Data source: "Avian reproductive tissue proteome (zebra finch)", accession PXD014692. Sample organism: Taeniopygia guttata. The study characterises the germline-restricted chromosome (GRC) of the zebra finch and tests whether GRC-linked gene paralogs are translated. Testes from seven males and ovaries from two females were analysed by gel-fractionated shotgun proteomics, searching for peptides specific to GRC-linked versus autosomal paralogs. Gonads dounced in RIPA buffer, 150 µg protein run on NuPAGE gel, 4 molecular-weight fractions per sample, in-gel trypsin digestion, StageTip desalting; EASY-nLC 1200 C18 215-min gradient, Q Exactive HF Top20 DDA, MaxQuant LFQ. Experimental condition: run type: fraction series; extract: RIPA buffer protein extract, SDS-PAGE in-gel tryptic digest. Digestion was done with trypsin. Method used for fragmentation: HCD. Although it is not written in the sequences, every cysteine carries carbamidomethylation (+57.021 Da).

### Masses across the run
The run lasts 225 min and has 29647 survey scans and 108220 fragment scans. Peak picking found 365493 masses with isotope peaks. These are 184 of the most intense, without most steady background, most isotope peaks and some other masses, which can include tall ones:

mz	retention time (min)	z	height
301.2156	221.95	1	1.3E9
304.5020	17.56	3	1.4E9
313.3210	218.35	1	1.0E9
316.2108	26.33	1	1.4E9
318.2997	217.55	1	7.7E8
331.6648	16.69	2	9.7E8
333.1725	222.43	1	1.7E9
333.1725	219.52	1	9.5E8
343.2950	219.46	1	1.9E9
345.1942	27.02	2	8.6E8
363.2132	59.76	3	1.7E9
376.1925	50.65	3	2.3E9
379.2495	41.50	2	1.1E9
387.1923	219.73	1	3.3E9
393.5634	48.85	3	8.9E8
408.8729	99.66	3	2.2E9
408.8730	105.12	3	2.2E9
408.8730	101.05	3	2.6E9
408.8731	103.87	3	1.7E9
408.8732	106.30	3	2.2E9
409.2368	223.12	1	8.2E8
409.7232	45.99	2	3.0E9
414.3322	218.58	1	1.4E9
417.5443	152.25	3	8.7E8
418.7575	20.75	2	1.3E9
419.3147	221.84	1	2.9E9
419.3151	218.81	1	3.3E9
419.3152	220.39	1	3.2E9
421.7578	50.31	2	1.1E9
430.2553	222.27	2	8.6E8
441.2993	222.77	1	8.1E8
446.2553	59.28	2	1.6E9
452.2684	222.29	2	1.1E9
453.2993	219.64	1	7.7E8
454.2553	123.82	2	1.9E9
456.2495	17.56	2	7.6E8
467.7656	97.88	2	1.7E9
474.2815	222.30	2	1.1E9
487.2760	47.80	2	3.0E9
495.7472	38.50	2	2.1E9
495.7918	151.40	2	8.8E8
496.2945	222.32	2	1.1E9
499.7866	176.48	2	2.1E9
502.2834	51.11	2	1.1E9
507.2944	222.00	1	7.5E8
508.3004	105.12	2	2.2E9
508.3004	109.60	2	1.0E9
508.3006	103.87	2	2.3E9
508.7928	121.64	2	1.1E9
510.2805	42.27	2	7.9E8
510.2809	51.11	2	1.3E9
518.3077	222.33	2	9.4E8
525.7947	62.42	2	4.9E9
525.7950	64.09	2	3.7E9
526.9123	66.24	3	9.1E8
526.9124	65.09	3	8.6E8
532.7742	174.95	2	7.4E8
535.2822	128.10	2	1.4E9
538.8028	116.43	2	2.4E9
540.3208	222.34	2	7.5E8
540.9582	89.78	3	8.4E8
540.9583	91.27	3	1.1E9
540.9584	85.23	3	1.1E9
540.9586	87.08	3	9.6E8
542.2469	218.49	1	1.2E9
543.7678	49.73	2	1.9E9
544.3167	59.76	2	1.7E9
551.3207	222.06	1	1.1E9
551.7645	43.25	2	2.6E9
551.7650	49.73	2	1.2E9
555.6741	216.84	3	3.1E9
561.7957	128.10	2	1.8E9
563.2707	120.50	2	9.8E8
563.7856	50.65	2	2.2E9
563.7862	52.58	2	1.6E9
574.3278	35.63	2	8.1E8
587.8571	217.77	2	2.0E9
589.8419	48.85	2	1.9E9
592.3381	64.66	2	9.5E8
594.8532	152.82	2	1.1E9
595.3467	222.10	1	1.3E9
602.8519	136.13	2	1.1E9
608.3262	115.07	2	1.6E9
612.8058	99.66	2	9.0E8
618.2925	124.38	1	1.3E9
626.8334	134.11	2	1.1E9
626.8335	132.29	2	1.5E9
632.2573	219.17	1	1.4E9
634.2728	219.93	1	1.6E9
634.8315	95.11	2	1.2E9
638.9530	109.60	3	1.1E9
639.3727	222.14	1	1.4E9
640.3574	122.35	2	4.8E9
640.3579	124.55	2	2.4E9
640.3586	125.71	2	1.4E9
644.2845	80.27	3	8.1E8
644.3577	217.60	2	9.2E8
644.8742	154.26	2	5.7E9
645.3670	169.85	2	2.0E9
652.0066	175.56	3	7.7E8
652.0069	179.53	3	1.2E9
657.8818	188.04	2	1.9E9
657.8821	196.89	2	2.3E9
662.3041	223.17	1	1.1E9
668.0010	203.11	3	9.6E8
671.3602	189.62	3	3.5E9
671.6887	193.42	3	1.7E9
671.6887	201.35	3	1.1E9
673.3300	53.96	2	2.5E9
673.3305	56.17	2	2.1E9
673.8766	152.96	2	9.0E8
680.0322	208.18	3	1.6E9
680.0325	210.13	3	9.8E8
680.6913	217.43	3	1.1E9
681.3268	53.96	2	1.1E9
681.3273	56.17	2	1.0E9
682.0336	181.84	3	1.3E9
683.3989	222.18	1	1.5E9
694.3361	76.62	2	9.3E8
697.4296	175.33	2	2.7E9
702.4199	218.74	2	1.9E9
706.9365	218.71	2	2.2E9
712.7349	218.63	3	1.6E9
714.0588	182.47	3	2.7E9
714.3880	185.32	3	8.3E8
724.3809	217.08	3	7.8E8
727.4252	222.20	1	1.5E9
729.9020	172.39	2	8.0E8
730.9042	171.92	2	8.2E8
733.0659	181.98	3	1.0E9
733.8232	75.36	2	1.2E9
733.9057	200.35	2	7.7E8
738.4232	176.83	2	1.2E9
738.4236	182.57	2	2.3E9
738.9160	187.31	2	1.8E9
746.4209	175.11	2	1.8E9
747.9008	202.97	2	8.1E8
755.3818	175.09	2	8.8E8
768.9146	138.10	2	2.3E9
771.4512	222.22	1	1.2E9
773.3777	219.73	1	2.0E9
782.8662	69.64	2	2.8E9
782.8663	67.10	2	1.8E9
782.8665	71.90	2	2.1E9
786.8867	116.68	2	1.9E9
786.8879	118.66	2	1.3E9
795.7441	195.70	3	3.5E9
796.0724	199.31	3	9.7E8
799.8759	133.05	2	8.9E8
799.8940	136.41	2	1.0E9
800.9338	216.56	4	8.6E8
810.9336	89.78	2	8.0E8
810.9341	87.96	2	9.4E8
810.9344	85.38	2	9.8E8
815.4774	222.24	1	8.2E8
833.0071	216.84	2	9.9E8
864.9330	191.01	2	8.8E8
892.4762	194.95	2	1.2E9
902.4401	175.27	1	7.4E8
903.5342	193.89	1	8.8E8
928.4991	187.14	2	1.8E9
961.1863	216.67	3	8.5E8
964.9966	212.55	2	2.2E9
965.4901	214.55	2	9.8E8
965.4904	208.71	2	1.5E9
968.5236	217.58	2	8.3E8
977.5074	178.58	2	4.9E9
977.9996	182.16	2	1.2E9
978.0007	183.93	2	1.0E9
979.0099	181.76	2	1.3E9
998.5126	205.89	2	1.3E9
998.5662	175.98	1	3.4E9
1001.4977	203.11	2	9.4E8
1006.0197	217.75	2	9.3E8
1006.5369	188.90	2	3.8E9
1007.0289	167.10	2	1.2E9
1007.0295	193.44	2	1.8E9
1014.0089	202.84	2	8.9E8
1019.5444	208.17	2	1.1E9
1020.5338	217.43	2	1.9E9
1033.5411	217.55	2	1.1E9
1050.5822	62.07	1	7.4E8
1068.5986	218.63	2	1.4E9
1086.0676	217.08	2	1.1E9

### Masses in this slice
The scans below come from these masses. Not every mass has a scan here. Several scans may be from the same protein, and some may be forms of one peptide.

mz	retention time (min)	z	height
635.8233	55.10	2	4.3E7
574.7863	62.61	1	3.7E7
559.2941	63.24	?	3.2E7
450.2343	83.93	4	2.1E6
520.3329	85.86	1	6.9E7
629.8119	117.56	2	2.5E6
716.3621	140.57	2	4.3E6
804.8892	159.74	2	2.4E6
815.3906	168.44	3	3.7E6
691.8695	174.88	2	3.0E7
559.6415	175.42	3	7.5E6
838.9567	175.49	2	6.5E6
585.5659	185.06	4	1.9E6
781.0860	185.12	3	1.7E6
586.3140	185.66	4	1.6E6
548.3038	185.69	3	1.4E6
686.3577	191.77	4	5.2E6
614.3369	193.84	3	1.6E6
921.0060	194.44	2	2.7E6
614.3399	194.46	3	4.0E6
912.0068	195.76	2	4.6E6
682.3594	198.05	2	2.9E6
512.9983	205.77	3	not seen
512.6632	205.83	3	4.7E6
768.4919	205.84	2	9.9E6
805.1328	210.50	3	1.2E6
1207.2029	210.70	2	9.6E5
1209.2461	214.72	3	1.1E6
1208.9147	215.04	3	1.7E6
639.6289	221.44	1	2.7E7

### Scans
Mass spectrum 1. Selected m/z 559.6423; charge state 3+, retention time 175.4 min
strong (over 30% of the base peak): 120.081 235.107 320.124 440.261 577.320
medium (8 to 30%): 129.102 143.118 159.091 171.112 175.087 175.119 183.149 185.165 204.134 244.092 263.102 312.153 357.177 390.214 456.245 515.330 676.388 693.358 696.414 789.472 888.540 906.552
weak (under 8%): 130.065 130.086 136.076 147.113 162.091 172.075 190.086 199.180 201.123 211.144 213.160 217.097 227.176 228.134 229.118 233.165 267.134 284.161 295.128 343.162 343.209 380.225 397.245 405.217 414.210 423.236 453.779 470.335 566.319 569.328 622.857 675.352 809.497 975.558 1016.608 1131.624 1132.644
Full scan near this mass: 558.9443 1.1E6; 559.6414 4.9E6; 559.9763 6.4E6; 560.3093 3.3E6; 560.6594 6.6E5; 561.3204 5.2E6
Sequence: DFGLLDQVLVHPPAR
Match probability: 0.99
Next best: none
Protein: ATP-dependent Clp protease proteolytic subunit (A0A674GRR2)
Fragment assignments:
mz,ion
120.081,F immonium
143.118,int GL-CO
171.112,int GL
175.119,y1
185.165,int VL-CO
199.180,int LL-CO
201.123,int LD-CO
213.160,int VL
227.176,int LL
228.134,int QV
229.118,int LD
235.107,a2
244.092,int DQ
263.102,b2
320.124,b3
343.162,int DQV
343.209,y3
357.177,int LDQ
423.236,y4-NH3
440.261,y4
456.245,int LDQV
566.319,y10++
577.320,y5
622.857,y11++
676.388,y6
789.472,y7
888.540,y8
1016.608,y9
1131.624,y10

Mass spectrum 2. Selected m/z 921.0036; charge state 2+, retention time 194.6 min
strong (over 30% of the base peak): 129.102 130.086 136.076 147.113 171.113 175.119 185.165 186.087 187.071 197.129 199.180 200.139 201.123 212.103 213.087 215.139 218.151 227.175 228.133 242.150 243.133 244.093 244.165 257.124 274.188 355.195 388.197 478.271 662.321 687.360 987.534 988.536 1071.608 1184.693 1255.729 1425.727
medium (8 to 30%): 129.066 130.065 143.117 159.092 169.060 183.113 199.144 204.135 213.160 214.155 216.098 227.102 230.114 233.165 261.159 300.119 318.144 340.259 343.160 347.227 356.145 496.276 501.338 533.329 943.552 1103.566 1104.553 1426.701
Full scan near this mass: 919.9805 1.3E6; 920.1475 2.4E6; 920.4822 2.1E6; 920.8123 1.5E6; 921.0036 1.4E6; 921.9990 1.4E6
Sequence: GQATDIAIQAEEILQLK
Match probability: 0.99
Next best: none
Protein: ATP-dependent Clp protease proteolytic subunit (A0A674GRR2)
Fragment assignments:
mz,ion
129.102,y1-H2O
130.086,y1-NH3
147.113,y1
169.060,b2-NH3
186.087,b2
257.124,b3
501.338,y4
943.552,y8
1071.608,y9
1184.693,y10
1255.729,y11

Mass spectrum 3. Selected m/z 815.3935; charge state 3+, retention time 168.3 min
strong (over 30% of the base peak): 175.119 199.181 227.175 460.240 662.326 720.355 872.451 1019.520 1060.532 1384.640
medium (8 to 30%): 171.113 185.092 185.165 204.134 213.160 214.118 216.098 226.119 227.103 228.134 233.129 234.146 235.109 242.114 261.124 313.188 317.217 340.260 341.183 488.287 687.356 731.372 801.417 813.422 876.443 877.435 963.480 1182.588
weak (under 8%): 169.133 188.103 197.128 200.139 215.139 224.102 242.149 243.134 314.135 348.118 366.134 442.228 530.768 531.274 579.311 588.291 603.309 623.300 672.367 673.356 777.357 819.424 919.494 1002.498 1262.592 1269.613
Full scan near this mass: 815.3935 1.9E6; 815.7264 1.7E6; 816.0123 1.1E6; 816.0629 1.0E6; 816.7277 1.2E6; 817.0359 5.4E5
Sequence: KGPFELEAFYSDPSGVPYPESK
Match probability: 0.99
Next best: none
Protein: Heat shock protein 105 kDa (HSPH1, H0ZNA4)
Fragment assignments:
mz,ion
169.133,int VP-CO
185.092,int PS
197.128,int VP
215.139,int EL-CO
224.102,int PSG-H2O
227.103,int PE
233.129,int PY-CO
234.146,y2
242.114,int PSG
243.134,int EL
261.124,int PY
314.135,int PES
341.183,int PSGV
442.228,y4-H2O
460.240,y4
530.768,y10++
531.274,y10++ isotope
623.300,y5
672.367,b6
720.355,y6
801.417,b7
819.424,y7
872.451,b8
876.443,y8
963.480,y9
1002.498,b9-NH3
1019.520,b9
1060.532,y10
1182.588,b10
1262.592,y12
1269.613,b11
1384.640,b12

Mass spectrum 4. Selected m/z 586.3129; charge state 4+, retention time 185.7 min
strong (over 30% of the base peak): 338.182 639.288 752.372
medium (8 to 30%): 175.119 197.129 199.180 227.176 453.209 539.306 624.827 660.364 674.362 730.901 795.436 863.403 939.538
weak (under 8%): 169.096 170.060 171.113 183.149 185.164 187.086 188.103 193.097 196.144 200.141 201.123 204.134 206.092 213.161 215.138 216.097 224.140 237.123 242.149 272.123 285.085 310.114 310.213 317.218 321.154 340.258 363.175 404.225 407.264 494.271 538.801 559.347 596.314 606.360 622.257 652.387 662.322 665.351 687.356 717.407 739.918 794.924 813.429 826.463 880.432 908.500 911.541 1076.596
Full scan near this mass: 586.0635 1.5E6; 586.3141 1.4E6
Sequence: RPWVLSSLHN[+0.9840]GVIQLWDYR as its M+2 isotope
Match probability: 0.90
Next best: none
Protein: Coatomer subunit alpha (COPA, A0A674GRQ2)
Fragment assignments:
mz,ion
175.119,y1
185.164,int VL-CO
201.123,int LS
213.161,int VL
242.149,int IQ
272.123,int N[+0.9840]GV
310.114,int HN[+0.9840]G
321.154,y2-NH3
338.182,y2
453.209,y3
538.801,b9++
539.306,b4
596.314,b10++
622.257,y4-NH3
624.827,b11++
639.288,y4
652.387,b5
665.351,b12-H2O++
674.362,b12++
730.901,b13++
752.372,y5
794.924,b14++
826.463,b7
863.403,y6-NH3
880.432,y6
911.541,a8
939.538,b8
1076.596,b9

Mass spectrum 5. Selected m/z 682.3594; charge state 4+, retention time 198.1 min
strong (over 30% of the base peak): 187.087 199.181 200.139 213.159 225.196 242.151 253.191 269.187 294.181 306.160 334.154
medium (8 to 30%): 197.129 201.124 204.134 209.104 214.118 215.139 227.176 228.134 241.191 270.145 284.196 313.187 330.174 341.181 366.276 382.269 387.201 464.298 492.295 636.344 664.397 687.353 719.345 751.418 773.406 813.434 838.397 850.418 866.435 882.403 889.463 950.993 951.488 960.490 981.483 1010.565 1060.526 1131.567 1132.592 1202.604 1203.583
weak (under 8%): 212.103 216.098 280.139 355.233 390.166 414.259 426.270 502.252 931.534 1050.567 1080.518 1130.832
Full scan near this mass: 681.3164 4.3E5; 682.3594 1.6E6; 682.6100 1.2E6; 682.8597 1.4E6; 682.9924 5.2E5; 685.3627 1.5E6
Sequence: FWVLAAHPNLNLFAAGHDGGMLVFK as its M+1 isotope
Match probability: 0.85
Next best: none
Protein: Coatomer subunit alpha (COPA, A0A674GRQ2)
Fragment assignments:
mz,ion
197.129,y3++
280.139,int AAH
284.196,int VLA
294.181,y2
306.160,a2
334.154,b2
355.233,int VLAA
502.252,y9++
751.418,y7
866.435,y8
950.993,y18++
951.488,y18++ isotope
1060.526,y10
1131.567,y11
1132.592,b10-NH3
1202.604,y12

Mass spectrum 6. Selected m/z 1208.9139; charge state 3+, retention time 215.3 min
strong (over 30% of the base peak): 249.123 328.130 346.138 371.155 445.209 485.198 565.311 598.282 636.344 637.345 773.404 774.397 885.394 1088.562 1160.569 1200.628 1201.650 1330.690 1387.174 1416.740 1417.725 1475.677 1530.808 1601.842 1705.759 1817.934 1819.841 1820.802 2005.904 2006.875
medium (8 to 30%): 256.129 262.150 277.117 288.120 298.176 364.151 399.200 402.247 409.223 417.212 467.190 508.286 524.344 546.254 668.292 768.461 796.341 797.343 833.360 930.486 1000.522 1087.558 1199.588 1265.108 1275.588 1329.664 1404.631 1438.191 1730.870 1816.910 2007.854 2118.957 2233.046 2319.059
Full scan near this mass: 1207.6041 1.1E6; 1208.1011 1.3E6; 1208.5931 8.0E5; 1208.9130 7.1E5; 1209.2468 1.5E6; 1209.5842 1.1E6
Sequence: EFSVTDATPFPISLLWNTEAEDTEGVHEVFSR as its M+1 isotope
Match probability: 0.98
Next best: none
Protein: Heat shock protein 105 kDa (HSPH1, H0ZNA4)
Fragment assignments:
mz,ion
249.123,a2
262.150,y2
277.117,b2
288.120,int TDA
298.176,int PIS
346.138,b3-H2O
364.151,b3
409.223,y3
417.212,int ATPF
445.209,b4-H2O
508.286,y4
524.344,int PISLL
546.254,b5-H2O
774.397,y6
833.360,b8-H2O
930.486,y8
1160.569,y10
1265.108,y22++
1275.588,y11
1329.664,y23-H2O++
1387.174,y24++
1404.631,y12
1475.677,y13
1705.759,y15
1819.841,y16
2005.904,y17
2118.957,y18
2319.059,y20

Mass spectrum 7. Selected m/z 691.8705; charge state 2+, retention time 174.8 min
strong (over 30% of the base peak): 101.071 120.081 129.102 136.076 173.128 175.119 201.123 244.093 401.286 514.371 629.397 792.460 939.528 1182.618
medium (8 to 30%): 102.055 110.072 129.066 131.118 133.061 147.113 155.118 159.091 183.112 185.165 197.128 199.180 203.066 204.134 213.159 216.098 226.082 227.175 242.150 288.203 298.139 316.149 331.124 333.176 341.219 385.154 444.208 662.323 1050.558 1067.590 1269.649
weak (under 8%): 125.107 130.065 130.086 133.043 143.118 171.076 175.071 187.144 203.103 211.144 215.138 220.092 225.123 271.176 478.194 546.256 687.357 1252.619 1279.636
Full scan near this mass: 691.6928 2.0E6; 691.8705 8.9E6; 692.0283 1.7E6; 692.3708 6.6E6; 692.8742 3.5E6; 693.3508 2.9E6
Sequence: LSDQFYDILIR
Match probability: 0.99
Next best: none
Protein: Programmed cell death 6 (PDCD6, H0ZEH2)
Fragment assignments:
mz,ion
101.071,Q immonium
120.081,F immonium
136.076,Y immonium
173.128,a2
175.071,int SD-CO
175.119,y1
183.112,b2-H2O
199.180,int IL-CO
201.123,b2
203.066,int SD
216.098,int DQ-CO
227.175,int IL
244.093,int DQ
271.176,y2-NH3
288.203,y2
298.139,b3-H2O
316.149,b3
331.124,int SDQ
401.286,y3
444.208,b4
478.194,int SDQF
514.371,y4
629.397,y5
792.460,y6
939.528,y7
1050.558,y8-NH3
1067.590,y8
1182.618,y9
1252.619,y10-NH3
1269.649,y10

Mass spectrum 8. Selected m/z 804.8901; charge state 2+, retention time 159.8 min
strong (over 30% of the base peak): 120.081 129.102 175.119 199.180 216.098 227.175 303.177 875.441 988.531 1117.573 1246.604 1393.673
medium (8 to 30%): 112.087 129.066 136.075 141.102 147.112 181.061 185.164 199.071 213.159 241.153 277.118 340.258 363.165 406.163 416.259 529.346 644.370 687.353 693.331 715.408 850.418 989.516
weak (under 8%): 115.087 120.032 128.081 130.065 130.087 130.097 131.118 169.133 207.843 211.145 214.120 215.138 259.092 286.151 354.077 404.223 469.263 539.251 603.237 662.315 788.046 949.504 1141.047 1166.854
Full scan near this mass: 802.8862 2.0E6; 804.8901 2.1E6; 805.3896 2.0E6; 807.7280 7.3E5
Sequence: SQFEELCADLLQR
Match probability: 0.99
Next best: none
Protein: Heat shock protein 105 kDa (HSPH1, H0ZNA4)
Fragment assignments:
mz,ion
112.087,R-NH3 immonium
120.081,F immonium
175.119,y1
199.071,b2-NH3
199.180,int LL-CO
216.098,b2
227.175,int LL
259.092,int EE
277.118,int FE
286.151,y2-NH3
303.177,y2
363.165,b3
406.163,int FEE
416.259,y3
529.346,y4
603.237,b5-H2O
644.370,y5
715.408,y6
875.441,y7
988.531,y8
1117.573,y9
1246.604,y10
1393.673,y11

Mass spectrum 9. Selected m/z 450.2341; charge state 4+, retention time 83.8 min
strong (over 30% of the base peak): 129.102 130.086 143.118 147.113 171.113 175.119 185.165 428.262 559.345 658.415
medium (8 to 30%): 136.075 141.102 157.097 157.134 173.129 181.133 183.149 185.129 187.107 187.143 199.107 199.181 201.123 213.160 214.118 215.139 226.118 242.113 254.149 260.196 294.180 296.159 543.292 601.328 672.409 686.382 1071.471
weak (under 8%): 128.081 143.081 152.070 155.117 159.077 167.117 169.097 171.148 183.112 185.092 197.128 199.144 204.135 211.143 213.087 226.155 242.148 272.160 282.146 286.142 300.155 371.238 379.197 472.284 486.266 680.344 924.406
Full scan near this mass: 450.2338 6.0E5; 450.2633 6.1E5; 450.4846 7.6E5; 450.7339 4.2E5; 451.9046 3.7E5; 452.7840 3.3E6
Sequence: VGTLLDKFDEHDGPVR
Match probability: 0.99
Next best: none
Protein: Coatomer subunit alpha (COPA, A0A674GRQ2)
Fragment assignments:
mz,ion
129.102,a2
157.097,b2
175.119,y1
371.238,y3
428.262,y4
486.266,b9-H2O++
543.292,y5
680.344,y6
924.406,y8
1071.471,y9

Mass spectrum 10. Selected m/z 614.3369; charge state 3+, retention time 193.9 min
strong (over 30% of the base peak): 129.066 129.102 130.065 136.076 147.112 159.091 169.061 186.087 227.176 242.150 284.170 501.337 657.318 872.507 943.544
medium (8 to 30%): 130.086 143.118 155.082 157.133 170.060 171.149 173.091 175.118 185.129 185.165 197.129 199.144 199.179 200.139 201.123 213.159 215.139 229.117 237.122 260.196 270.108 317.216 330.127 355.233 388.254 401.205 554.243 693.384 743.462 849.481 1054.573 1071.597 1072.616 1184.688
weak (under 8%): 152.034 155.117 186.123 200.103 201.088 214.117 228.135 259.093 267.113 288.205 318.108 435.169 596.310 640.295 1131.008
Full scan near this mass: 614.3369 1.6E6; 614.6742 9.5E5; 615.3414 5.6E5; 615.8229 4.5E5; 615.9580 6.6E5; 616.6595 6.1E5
The same neutral mass as scan 2, in a different charge state. Recurring here: scan 2's b2, y1, y4, y8, y9 and y10.
Sequence: GQATDIAIQAEEILQLK
Match probability: 0.99
Next best: none
Protein: ATP-dependent Clp protease proteolytic subunit (A0A674GRR2)
Fragment assignments:
mz,ion
129.102,y1-H2O
130.086,y1-NH3
147.112,y1
169.061,b2-NH3
186.087,b2
260.196,y2
330.127,int AEE
355.233,int ILQ
388.254,y3
401.205,int ATDI
501.337,y4
640.295,b7-NH3
657.318,b7
743.462,y6
872.507,y7
943.544,y8
1054.573,y9-NH3
1071.597,y9
1184.688,y10

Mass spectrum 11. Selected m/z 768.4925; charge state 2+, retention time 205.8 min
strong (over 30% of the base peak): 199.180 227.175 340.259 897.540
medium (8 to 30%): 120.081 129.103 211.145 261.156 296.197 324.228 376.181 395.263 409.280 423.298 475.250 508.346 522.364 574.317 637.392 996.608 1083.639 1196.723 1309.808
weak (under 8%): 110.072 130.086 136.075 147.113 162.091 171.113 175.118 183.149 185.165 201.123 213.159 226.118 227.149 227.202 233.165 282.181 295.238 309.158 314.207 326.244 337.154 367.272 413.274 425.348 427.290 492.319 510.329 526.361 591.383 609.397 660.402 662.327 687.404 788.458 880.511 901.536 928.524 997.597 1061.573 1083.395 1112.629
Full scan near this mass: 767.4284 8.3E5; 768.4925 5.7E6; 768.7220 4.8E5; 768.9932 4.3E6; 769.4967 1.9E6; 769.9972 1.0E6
Sequence: LILLSVPLLVVDNK
Match probability: 0.99
Next best: none
Protein: Coatomer subunit alpha (COPA, A0A674GRQ2)
Fragment assignments:
mz,ion
129.103,y1-H2O
130.086,y1-NH3
147.113,y1
183.149,int PL-CO
185.165,int LV-CO
199.180,a2
201.123,int LS
211.145,int PL
213.159,int LV
227.175,b2
261.156,y2
296.197,int LLS-H2O
314.207,int LLS
324.228,int PLL
326.244,int LLV
340.259,b3
376.181,y3
413.274,int LLSV
423.298,int VPLL
427.290,int ILLS
475.250,y4
522.364,b5-H2O
574.317,y5
637.392,int PLLVVD
687.404,y6
880.511,y8-NH3
897.540,y8
996.608,y9
1083.639,y10
1196.723,y11
1309.808,y12

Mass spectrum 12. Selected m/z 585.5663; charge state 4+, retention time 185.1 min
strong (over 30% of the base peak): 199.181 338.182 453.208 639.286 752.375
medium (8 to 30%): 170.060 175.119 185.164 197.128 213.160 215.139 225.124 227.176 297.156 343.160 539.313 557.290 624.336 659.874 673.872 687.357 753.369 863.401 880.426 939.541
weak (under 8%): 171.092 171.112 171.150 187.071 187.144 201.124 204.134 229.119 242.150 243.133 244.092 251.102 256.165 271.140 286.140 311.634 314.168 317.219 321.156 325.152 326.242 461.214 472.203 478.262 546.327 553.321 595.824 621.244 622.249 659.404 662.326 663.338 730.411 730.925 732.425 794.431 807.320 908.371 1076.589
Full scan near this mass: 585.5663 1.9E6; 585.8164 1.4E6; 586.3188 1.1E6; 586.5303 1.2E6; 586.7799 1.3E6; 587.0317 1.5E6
Sequence: RPWVLSSLHNGVIQLWDYR
Match probability: 0.99
Next best: none
Protein: Coatomer subunit alpha (COPA, A0A674GRQ2)
Fragment assignments:
mz,ion
175.119,y1
185.164,int VL-CO
201.124,int LS
213.160,int VL
242.150,int IQ
271.140,int NGV
311.634,y4-NH3++
321.156,y2-NH3
338.182,y2
453.208,y3
539.313,b4
595.824,b10++
624.336,b11++
639.286,y4
673.872,b12++
730.411,b13++
752.375,y5
794.431,b14++
863.401,y6-NH3
880.426,y6
939.541,b8
1076.589,b9

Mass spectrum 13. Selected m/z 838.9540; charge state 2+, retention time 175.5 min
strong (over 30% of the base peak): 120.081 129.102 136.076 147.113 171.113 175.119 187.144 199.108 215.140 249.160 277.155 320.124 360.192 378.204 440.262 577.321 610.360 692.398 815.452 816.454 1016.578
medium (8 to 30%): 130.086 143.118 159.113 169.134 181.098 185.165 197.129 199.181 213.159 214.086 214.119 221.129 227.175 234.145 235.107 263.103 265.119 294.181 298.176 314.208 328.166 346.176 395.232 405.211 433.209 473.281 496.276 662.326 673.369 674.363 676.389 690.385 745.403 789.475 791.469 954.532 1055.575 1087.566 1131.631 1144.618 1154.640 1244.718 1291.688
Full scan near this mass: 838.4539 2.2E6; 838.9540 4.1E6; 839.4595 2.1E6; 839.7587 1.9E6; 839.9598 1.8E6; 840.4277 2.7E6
The same neutral mass as scan 1, at another charge and at about the same time. Recurring here: that scan's b2, b3, y1, y4, y5, y6, y7 and y10.
Sequence: DFGLLDQVLVHPPAR
Match probability: 0.90
Next best: none
Protein: ATP-dependent Clp protease proteolytic subunit (A0A674GRR2)
Fragment assignments:
mz,ion
120.081,F immonium
175.119,y1
235.107,a2
263.103,b2
320.124,b3
405.211,a4
433.209,b4
440.262,y4
577.321,y5
676.389,y6
789.475,y7
1131.631,y10
1244.718,y11

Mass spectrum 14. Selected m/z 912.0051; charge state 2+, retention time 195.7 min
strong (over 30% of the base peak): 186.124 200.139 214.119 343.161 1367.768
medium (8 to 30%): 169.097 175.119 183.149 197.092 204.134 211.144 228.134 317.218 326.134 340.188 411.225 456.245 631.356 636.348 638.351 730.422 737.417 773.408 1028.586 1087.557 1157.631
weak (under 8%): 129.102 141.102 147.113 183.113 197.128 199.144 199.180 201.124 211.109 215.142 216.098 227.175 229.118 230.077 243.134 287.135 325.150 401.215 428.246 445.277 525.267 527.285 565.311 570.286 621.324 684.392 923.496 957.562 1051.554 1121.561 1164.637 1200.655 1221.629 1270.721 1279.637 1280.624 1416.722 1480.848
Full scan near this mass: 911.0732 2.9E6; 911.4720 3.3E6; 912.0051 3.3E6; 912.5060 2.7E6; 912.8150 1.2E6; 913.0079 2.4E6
Sequence: NVELPIEANLVWQLGK
Match probability: 0.99
Next best: none
Protein: Heat shock protein 105 kDa (HSPH1, H0ZNA4)
Fragment assignments:
mz,ion
129.102,y1-H2O
147.113,y1
183.149,int LP-CO
186.124,a2
197.092,b2-NH3
200.139,int NL-CO
201.124,int VE-CO
204.134,y2
211.109,int VE-H2O
211.144,int LP
214.119,b2
228.134,int NL
229.118,int VE
243.134,int EL
317.218,y3
325.150,b3-H2O
326.134,b3-NH3
340.188,int ELP
343.161,b3
411.225,int PIEA
428.246,y4-NH3
445.277,y4
456.245,b4
525.267,int PIEAN
631.356,y5
638.351,int PIEANL
684.392,y12++
730.422,y6
1028.586,y9
1157.631,y10
1270.721,y11
1367.768,y12
1480.848,y13

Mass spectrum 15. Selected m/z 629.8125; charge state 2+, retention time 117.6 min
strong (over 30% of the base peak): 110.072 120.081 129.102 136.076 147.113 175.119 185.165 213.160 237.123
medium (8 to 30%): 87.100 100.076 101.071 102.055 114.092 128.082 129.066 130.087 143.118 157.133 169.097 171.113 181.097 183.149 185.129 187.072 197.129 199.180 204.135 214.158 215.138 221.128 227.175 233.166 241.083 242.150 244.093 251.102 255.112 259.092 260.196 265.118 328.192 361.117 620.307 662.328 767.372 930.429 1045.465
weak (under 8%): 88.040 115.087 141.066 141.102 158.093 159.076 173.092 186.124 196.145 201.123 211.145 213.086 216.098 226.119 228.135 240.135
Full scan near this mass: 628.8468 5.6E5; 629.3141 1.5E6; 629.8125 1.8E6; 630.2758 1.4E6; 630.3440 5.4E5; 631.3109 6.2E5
Sequence: LVDYFCAEIK as its M+1 isotope
Match probability: 0.99
Next best: none
Protein: Heat shock protein 105 kDa (HSPH1, H0ZNA4)
Fragment assignments:
mz,ion
88.040,D immonium
102.055,E immonium
120.081,F immonium
129.102,y1-H2O
130.087,y1-NH3
136.076,Y immonium
147.113,y1
185.165,a2
213.160,b2
260.196,y2
361.117,int CAE
620.307,y5
767.372,y6
930.429,y7
1045.465,y8

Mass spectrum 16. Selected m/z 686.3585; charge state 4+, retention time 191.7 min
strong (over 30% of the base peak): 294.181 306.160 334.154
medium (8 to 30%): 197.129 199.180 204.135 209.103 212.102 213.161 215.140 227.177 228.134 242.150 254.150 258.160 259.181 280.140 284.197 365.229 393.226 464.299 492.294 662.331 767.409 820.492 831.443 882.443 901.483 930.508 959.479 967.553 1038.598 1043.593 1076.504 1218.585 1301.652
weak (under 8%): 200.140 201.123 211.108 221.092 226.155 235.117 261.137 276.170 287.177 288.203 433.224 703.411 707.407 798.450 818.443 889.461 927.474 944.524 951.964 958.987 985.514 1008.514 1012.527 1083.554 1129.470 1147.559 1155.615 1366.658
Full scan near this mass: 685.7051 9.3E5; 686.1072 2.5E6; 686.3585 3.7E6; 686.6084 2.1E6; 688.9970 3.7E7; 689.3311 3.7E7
Sequence: FWVLAAHPNLNLFAAGHDGGM[+15.9949]LVFK as its M+1 isotope
Match probability: 0.80
Next best: FWVLAAHPNLN[+0.9840]LFAAGHDGGM[+15.9949]LVFK (confidence 0.05)
The 1 Da shift has two readings: isotope or deamidation.
Protein: Coatomer subunit alpha (COPA, A0A674GRQ2)
Fragment assignments (best match):
mz,ion
197.129,y3++
276.170,y2-H2O
280.140,int AAH
284.197,int VLA
294.181,y2
306.160,a2
334.154,b2
393.226,int LAAH
433.224,b3
703.411,y7-CH4SO
767.409,y7
818.443,y8-CH4SO
882.443,y8
958.987,y18++
1012.527,y10-CH4SO
1076.504,y10
1083.554,y11-CH4SO
1147.559,y11
1218.585,y12

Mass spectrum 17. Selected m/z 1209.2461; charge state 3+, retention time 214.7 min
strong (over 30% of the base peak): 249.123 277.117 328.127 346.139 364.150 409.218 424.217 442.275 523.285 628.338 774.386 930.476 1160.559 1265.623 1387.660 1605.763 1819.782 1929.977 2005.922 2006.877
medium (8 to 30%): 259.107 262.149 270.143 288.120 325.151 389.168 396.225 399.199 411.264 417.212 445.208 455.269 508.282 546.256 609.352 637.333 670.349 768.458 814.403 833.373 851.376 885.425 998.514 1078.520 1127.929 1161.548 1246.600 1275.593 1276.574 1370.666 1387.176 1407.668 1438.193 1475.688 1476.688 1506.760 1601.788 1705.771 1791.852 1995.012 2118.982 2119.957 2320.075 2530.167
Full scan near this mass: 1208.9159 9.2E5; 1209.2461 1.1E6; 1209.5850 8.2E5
Sequence: EFSVTDATPFPISLLWN[+0.9840]TEAEDTEGVHEVFSR as its M+1 isotope
Match probability: 0.90
Next best: none
Protein: Heat shock protein 105 kDa (HSPH1, H0ZNA4)
Fragment assignments:
mz,ion
249.123,a2
259.107,b2-H2O
262.149,y2
270.143,int ATP
277.117,b2
288.120,int TDA
346.139,b3-H2O
364.150,b3
389.168,int TDAT
409.218,y3
417.212,int ATPF
445.208,b4-H2O
508.282,y4
546.256,b5-H2O
637.333,y5
774.386,y6
833.373,b8-H2O
851.376,b8
930.476,y8
1160.559,y10
1265.623,y22++
1275.593,y11
1387.660,y24++
1438.193,y25++
1475.688,y13
1476.688,y13 isotope
1705.771,y15
2006.877,y17
2119.957,y18
2320.075,y20
2530.167,y22

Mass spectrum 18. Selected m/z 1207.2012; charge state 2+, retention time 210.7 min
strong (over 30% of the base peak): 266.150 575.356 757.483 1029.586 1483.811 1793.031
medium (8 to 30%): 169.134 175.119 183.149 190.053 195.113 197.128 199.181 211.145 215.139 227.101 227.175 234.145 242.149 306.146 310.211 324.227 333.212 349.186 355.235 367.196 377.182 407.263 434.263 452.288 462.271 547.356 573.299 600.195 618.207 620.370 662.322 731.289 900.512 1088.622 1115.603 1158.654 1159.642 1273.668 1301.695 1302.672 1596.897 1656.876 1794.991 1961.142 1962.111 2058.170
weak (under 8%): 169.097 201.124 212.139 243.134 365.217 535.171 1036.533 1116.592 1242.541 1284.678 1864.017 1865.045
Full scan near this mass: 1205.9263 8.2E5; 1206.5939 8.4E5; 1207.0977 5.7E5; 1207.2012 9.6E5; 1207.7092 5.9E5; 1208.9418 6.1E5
Sequence: LLQPPAPVLPLDTNWPLLTVSK as its M+1 isotope
Match probability: 0.99
Next best: none
Protein: Coatomer subunit alpha (COPA, A0A674GRQ2)
Fragment assignments:
mz,ion
169.097,int PA
169.134,int PV-CO
183.149,int LP-CO
195.113,int PP
197.128,int PV
199.181,a2
201.124,int TV
211.145,int LP
215.139,int LT
227.175,b2
234.145,y2
242.149,int LQ
266.150,int PPA
310.211,int PVL
324.227,int LPL
333.212,y3
355.235,b3
365.217,int PAPV
407.263,int PVLP
434.263,y4
452.288,b4
462.271,int PPAPV
575.356,int PPAPVL
620.370,b6
757.483,y7
1029.586,y19++
1158.654,y10
1273.668,y11
1483.811,y13
1596.897,y14
1793.031,y16
1961.142,y18
1962.111,b18-NH3
2058.170,y19

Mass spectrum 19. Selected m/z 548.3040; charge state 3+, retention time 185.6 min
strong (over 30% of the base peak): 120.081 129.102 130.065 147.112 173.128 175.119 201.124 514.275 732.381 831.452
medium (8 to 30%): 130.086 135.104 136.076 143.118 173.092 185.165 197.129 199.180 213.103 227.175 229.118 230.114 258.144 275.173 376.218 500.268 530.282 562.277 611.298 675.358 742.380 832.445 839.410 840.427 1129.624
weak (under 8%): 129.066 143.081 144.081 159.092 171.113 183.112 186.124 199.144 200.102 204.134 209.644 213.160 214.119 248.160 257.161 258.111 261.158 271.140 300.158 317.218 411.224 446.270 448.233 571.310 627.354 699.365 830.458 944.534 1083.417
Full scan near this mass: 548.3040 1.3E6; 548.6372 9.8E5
Sequence: SLLDAAQIVGLNCLR
Match probability: 0.99
Next best: none
Protein: Heat shock protein 105 kDa (HSPH1, H0ZNA4)
Fragment assignments:
mz,ion
173.128,a2
175.119,y1
183.112,b2-H2O
201.124,b2
271.140,int AAQ
300.158,int LDA
411.224,b4-H2O
448.233,y3
500.268,b5
562.277,y4
571.310,b6
675.358,y5
699.365,b7
732.381,y6
831.452,y7
944.534,y8

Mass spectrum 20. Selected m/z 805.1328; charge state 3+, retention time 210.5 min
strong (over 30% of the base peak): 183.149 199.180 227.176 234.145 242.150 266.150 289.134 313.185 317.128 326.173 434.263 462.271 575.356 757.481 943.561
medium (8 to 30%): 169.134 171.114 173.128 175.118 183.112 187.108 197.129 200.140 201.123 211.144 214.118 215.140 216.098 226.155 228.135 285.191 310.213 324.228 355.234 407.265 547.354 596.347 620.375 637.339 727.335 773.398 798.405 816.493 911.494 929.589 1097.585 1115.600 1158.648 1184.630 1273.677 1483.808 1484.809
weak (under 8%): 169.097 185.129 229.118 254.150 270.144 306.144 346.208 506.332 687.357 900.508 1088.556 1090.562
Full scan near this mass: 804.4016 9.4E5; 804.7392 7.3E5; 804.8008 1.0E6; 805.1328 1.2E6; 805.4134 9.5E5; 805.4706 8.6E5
Sequence: LLQPPAPVLPLDTNWPLLTVSK as its M+1 isotope
Match probability: 0.99
Next best: none
Protein: Coatomer subunit alpha (COPA, A0A674GRQ2)
Fragment assignments:
mz,ion
199.180,a2
227.176,b2
234.145,y2
266.150,int PPA
310.213,int PVL
324.228,int LPL
326.173,int PLD
355.234,b3
407.265,int PVLP
434.263,y4
462.271,int PPAPV
547.354,y5
575.356,int PPAPVL
620.375,b6
637.339,y11++
757.481,y7
816.493,b8
929.589,b9
943.561,y8
1158.648,y10
1273.677,y11
1483.808,y13
1484.809,y13 isotope

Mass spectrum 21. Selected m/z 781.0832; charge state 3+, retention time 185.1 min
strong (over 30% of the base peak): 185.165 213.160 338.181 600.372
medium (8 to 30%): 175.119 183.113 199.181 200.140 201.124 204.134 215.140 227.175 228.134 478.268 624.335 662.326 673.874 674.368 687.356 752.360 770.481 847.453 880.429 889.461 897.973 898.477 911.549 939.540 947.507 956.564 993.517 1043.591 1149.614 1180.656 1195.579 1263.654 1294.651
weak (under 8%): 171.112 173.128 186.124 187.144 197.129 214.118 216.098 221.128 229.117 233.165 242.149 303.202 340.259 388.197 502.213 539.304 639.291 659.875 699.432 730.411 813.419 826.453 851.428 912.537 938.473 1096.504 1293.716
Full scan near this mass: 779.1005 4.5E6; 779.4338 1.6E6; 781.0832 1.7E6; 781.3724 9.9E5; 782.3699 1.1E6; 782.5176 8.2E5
Sequence: RPWVLSSLHNGVIQLWDYR as its M+2 isotope
Match probability: 0.99
Next best: none
Protein: Coatomer subunit alpha (COPA, A0A674GRQ2)
Fragment assignments:
mz,ion
175.119,y1
338.181,y2
539.304,b4
624.335,b11++
639.291,y4
673.874,b12++
730.411,b13++
752.360,y5
826.453,b7
880.429,y6
911.549,a8
939.540,b8
993.517,y7
1149.614,y9
1263.654,y10

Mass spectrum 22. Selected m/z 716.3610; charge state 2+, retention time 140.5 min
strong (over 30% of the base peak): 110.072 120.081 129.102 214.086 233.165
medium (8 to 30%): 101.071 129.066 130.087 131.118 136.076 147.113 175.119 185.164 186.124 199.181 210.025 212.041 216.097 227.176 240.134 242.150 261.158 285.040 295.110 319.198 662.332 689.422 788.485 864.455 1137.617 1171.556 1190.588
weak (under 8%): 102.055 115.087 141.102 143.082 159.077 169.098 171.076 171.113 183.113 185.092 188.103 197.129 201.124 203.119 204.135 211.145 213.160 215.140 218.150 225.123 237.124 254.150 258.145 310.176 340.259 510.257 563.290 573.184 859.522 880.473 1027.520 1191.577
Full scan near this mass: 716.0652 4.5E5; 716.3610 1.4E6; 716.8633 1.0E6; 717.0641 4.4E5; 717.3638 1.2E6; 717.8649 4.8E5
Sequence: LQYYATIAGEFR
Match probability: 0.50
Next best: none
Protein: Heat shock protein 105 kDa (HSPH1, H0ZNA4), if the peptide is right
Fragment assignments:
mz,ion
101.071,Q immonium
102.055,E immonium
120.081,F immonium
136.076,Y immonium
175.119,y1
225.123,b2-NH3
242.150,b2
864.455,y8
1027.520,y9
1190.588,y10

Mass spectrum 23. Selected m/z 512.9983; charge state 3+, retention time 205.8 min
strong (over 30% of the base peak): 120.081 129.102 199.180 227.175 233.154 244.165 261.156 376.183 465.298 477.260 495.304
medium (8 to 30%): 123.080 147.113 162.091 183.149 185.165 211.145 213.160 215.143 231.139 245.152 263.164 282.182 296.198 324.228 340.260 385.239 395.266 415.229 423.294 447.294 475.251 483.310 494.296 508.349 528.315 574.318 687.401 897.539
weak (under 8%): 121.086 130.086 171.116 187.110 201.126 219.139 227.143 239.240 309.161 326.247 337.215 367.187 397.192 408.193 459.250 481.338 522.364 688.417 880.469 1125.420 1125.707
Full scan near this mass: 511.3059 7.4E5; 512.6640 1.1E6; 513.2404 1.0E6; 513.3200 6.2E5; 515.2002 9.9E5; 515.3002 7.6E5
Sequence: LILLSVPLLVVDNK as its M+1 isotope
Match probability: 0.99
Next best: none
Protein: Coatomer subunit alpha (COPA, A0A674GRQ2)
Fragment assignments:
mz,ion
129.102,y1-H2O
130.086,y1-NH3
147.113,y1
199.180,a2
227.175,b2
261.156,y2
324.228,int PLL
340.260,b3
376.183,y3
423.294,int VPLL
475.251,y4
522.364,b5-H2O
574.318,y5
687.401,y6
897.539,y8

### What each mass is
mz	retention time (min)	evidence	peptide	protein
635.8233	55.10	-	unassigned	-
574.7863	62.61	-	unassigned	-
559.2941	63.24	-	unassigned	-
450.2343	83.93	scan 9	VGTLLDKFDEHDGPVR	COPA
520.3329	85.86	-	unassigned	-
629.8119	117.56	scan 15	LVDYFCAEIK as its M+1 isotope	HSPH1
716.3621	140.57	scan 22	LQYYATIAGEFR (uncertain)	HSPH1, if the peptide is right
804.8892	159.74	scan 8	SQFEELCADLLQR	HSPH1
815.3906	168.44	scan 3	KGPFELEAFYSDPSGVPYPESK	HSPH1
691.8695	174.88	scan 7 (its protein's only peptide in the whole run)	LSDQFYDILIR	PDCD6 (rests on one peptide)
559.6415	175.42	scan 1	DFGLLDQVLVHPPAR	ATP-dependent Clp protease proteolytic subunit (A0A674GRR2)
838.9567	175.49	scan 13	DFGLLDQVLVHPPAR	ATP-dependent Clp protease proteolytic subunit (A0A674GRR2)
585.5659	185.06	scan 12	RPWVLSSLHNGVIQLWDYR	COPA
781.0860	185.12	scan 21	RPWVLSSLHNGVIQLWDYR as its M+2 isotope	COPA
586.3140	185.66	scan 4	RPWVLSSLHN[+0.9840]GVIQLWDYR as its M+2 isotope	COPA
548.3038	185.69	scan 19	SLLDAAQIVGLNCLR	HSPH1
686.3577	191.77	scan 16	FWVLAAHPNLNLFAAGHDGGM[+15.9949]LVFK as its M+1 isotope (uncertain)	COPA
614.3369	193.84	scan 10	GQATDIAIQAEEILQLK	ATP-dependent Clp protease proteolytic subunit (A0A674GRR2)
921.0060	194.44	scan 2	GQATDIAIQAEEILQLK	ATP-dependent Clp protease proteolytic subunit (A0A674GRR2)
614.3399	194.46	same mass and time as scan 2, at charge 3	GQATDIAIQAEEILQLK	ATP-dependent Clp protease proteolytic subunit (A0A674GRR2)
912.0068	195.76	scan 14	NVELPIEANLVWQLGK	HSPH1
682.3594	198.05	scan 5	FWVLAAHPNLNLFAAGHDGGMLVFK as its M+1 isotope	COPA
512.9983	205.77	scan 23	LILLSVPLLVVDNK as its M+1 isotope	COPA
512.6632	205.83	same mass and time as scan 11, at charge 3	LILLSVPLLVVDNK	COPA
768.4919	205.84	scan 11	LILLSVPLLVVDNK	COPA
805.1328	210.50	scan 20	LLQPPAPVLPLDTNWPLLTVSK as its M+1 isotope	COPA
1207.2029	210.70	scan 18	LLQPPAPVLPLDTNWPLLTVSK as its M+1 isotope	COPA
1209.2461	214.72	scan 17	EFSVTDATPFPISLLWN[+0.9840]TEAEDTEGVHEVFSR as its M+1 isotope	HSPH1
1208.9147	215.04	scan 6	EFSVTDATPFPISLLWNTEAEDTEGVHEVFSR as its M+1 isotope	HSPH1
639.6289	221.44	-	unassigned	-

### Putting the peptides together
- Scans 1, 2, 10 and 13: 2 peptides of ATP-dependent Clp protease proteolytic subunit (A0A674GRR2). These scans cover residues 252-268 and 303-317 of its 347 residues.
- Scans 3, 6, 8, 14, 15, 17 and 19: 6 peptides of Heat shock protein 105 kDa (HSPH1, H0ZNA4). These scans cover residues 155-169, 240-249, 304-316, 391-422, 437-458 and 575-590 of its 838 residues. Scan 22 may belong here too.
- Scans 4, 5, 9, 11, 12, 16, 18, 20, 21 and 23: 5 peptides of Coatomer subunit alpha (COPA, A0A674GRQ2). These scans cover residues 168-202, 441-465, 941-962 and 1178-1191 of its 1371 residues.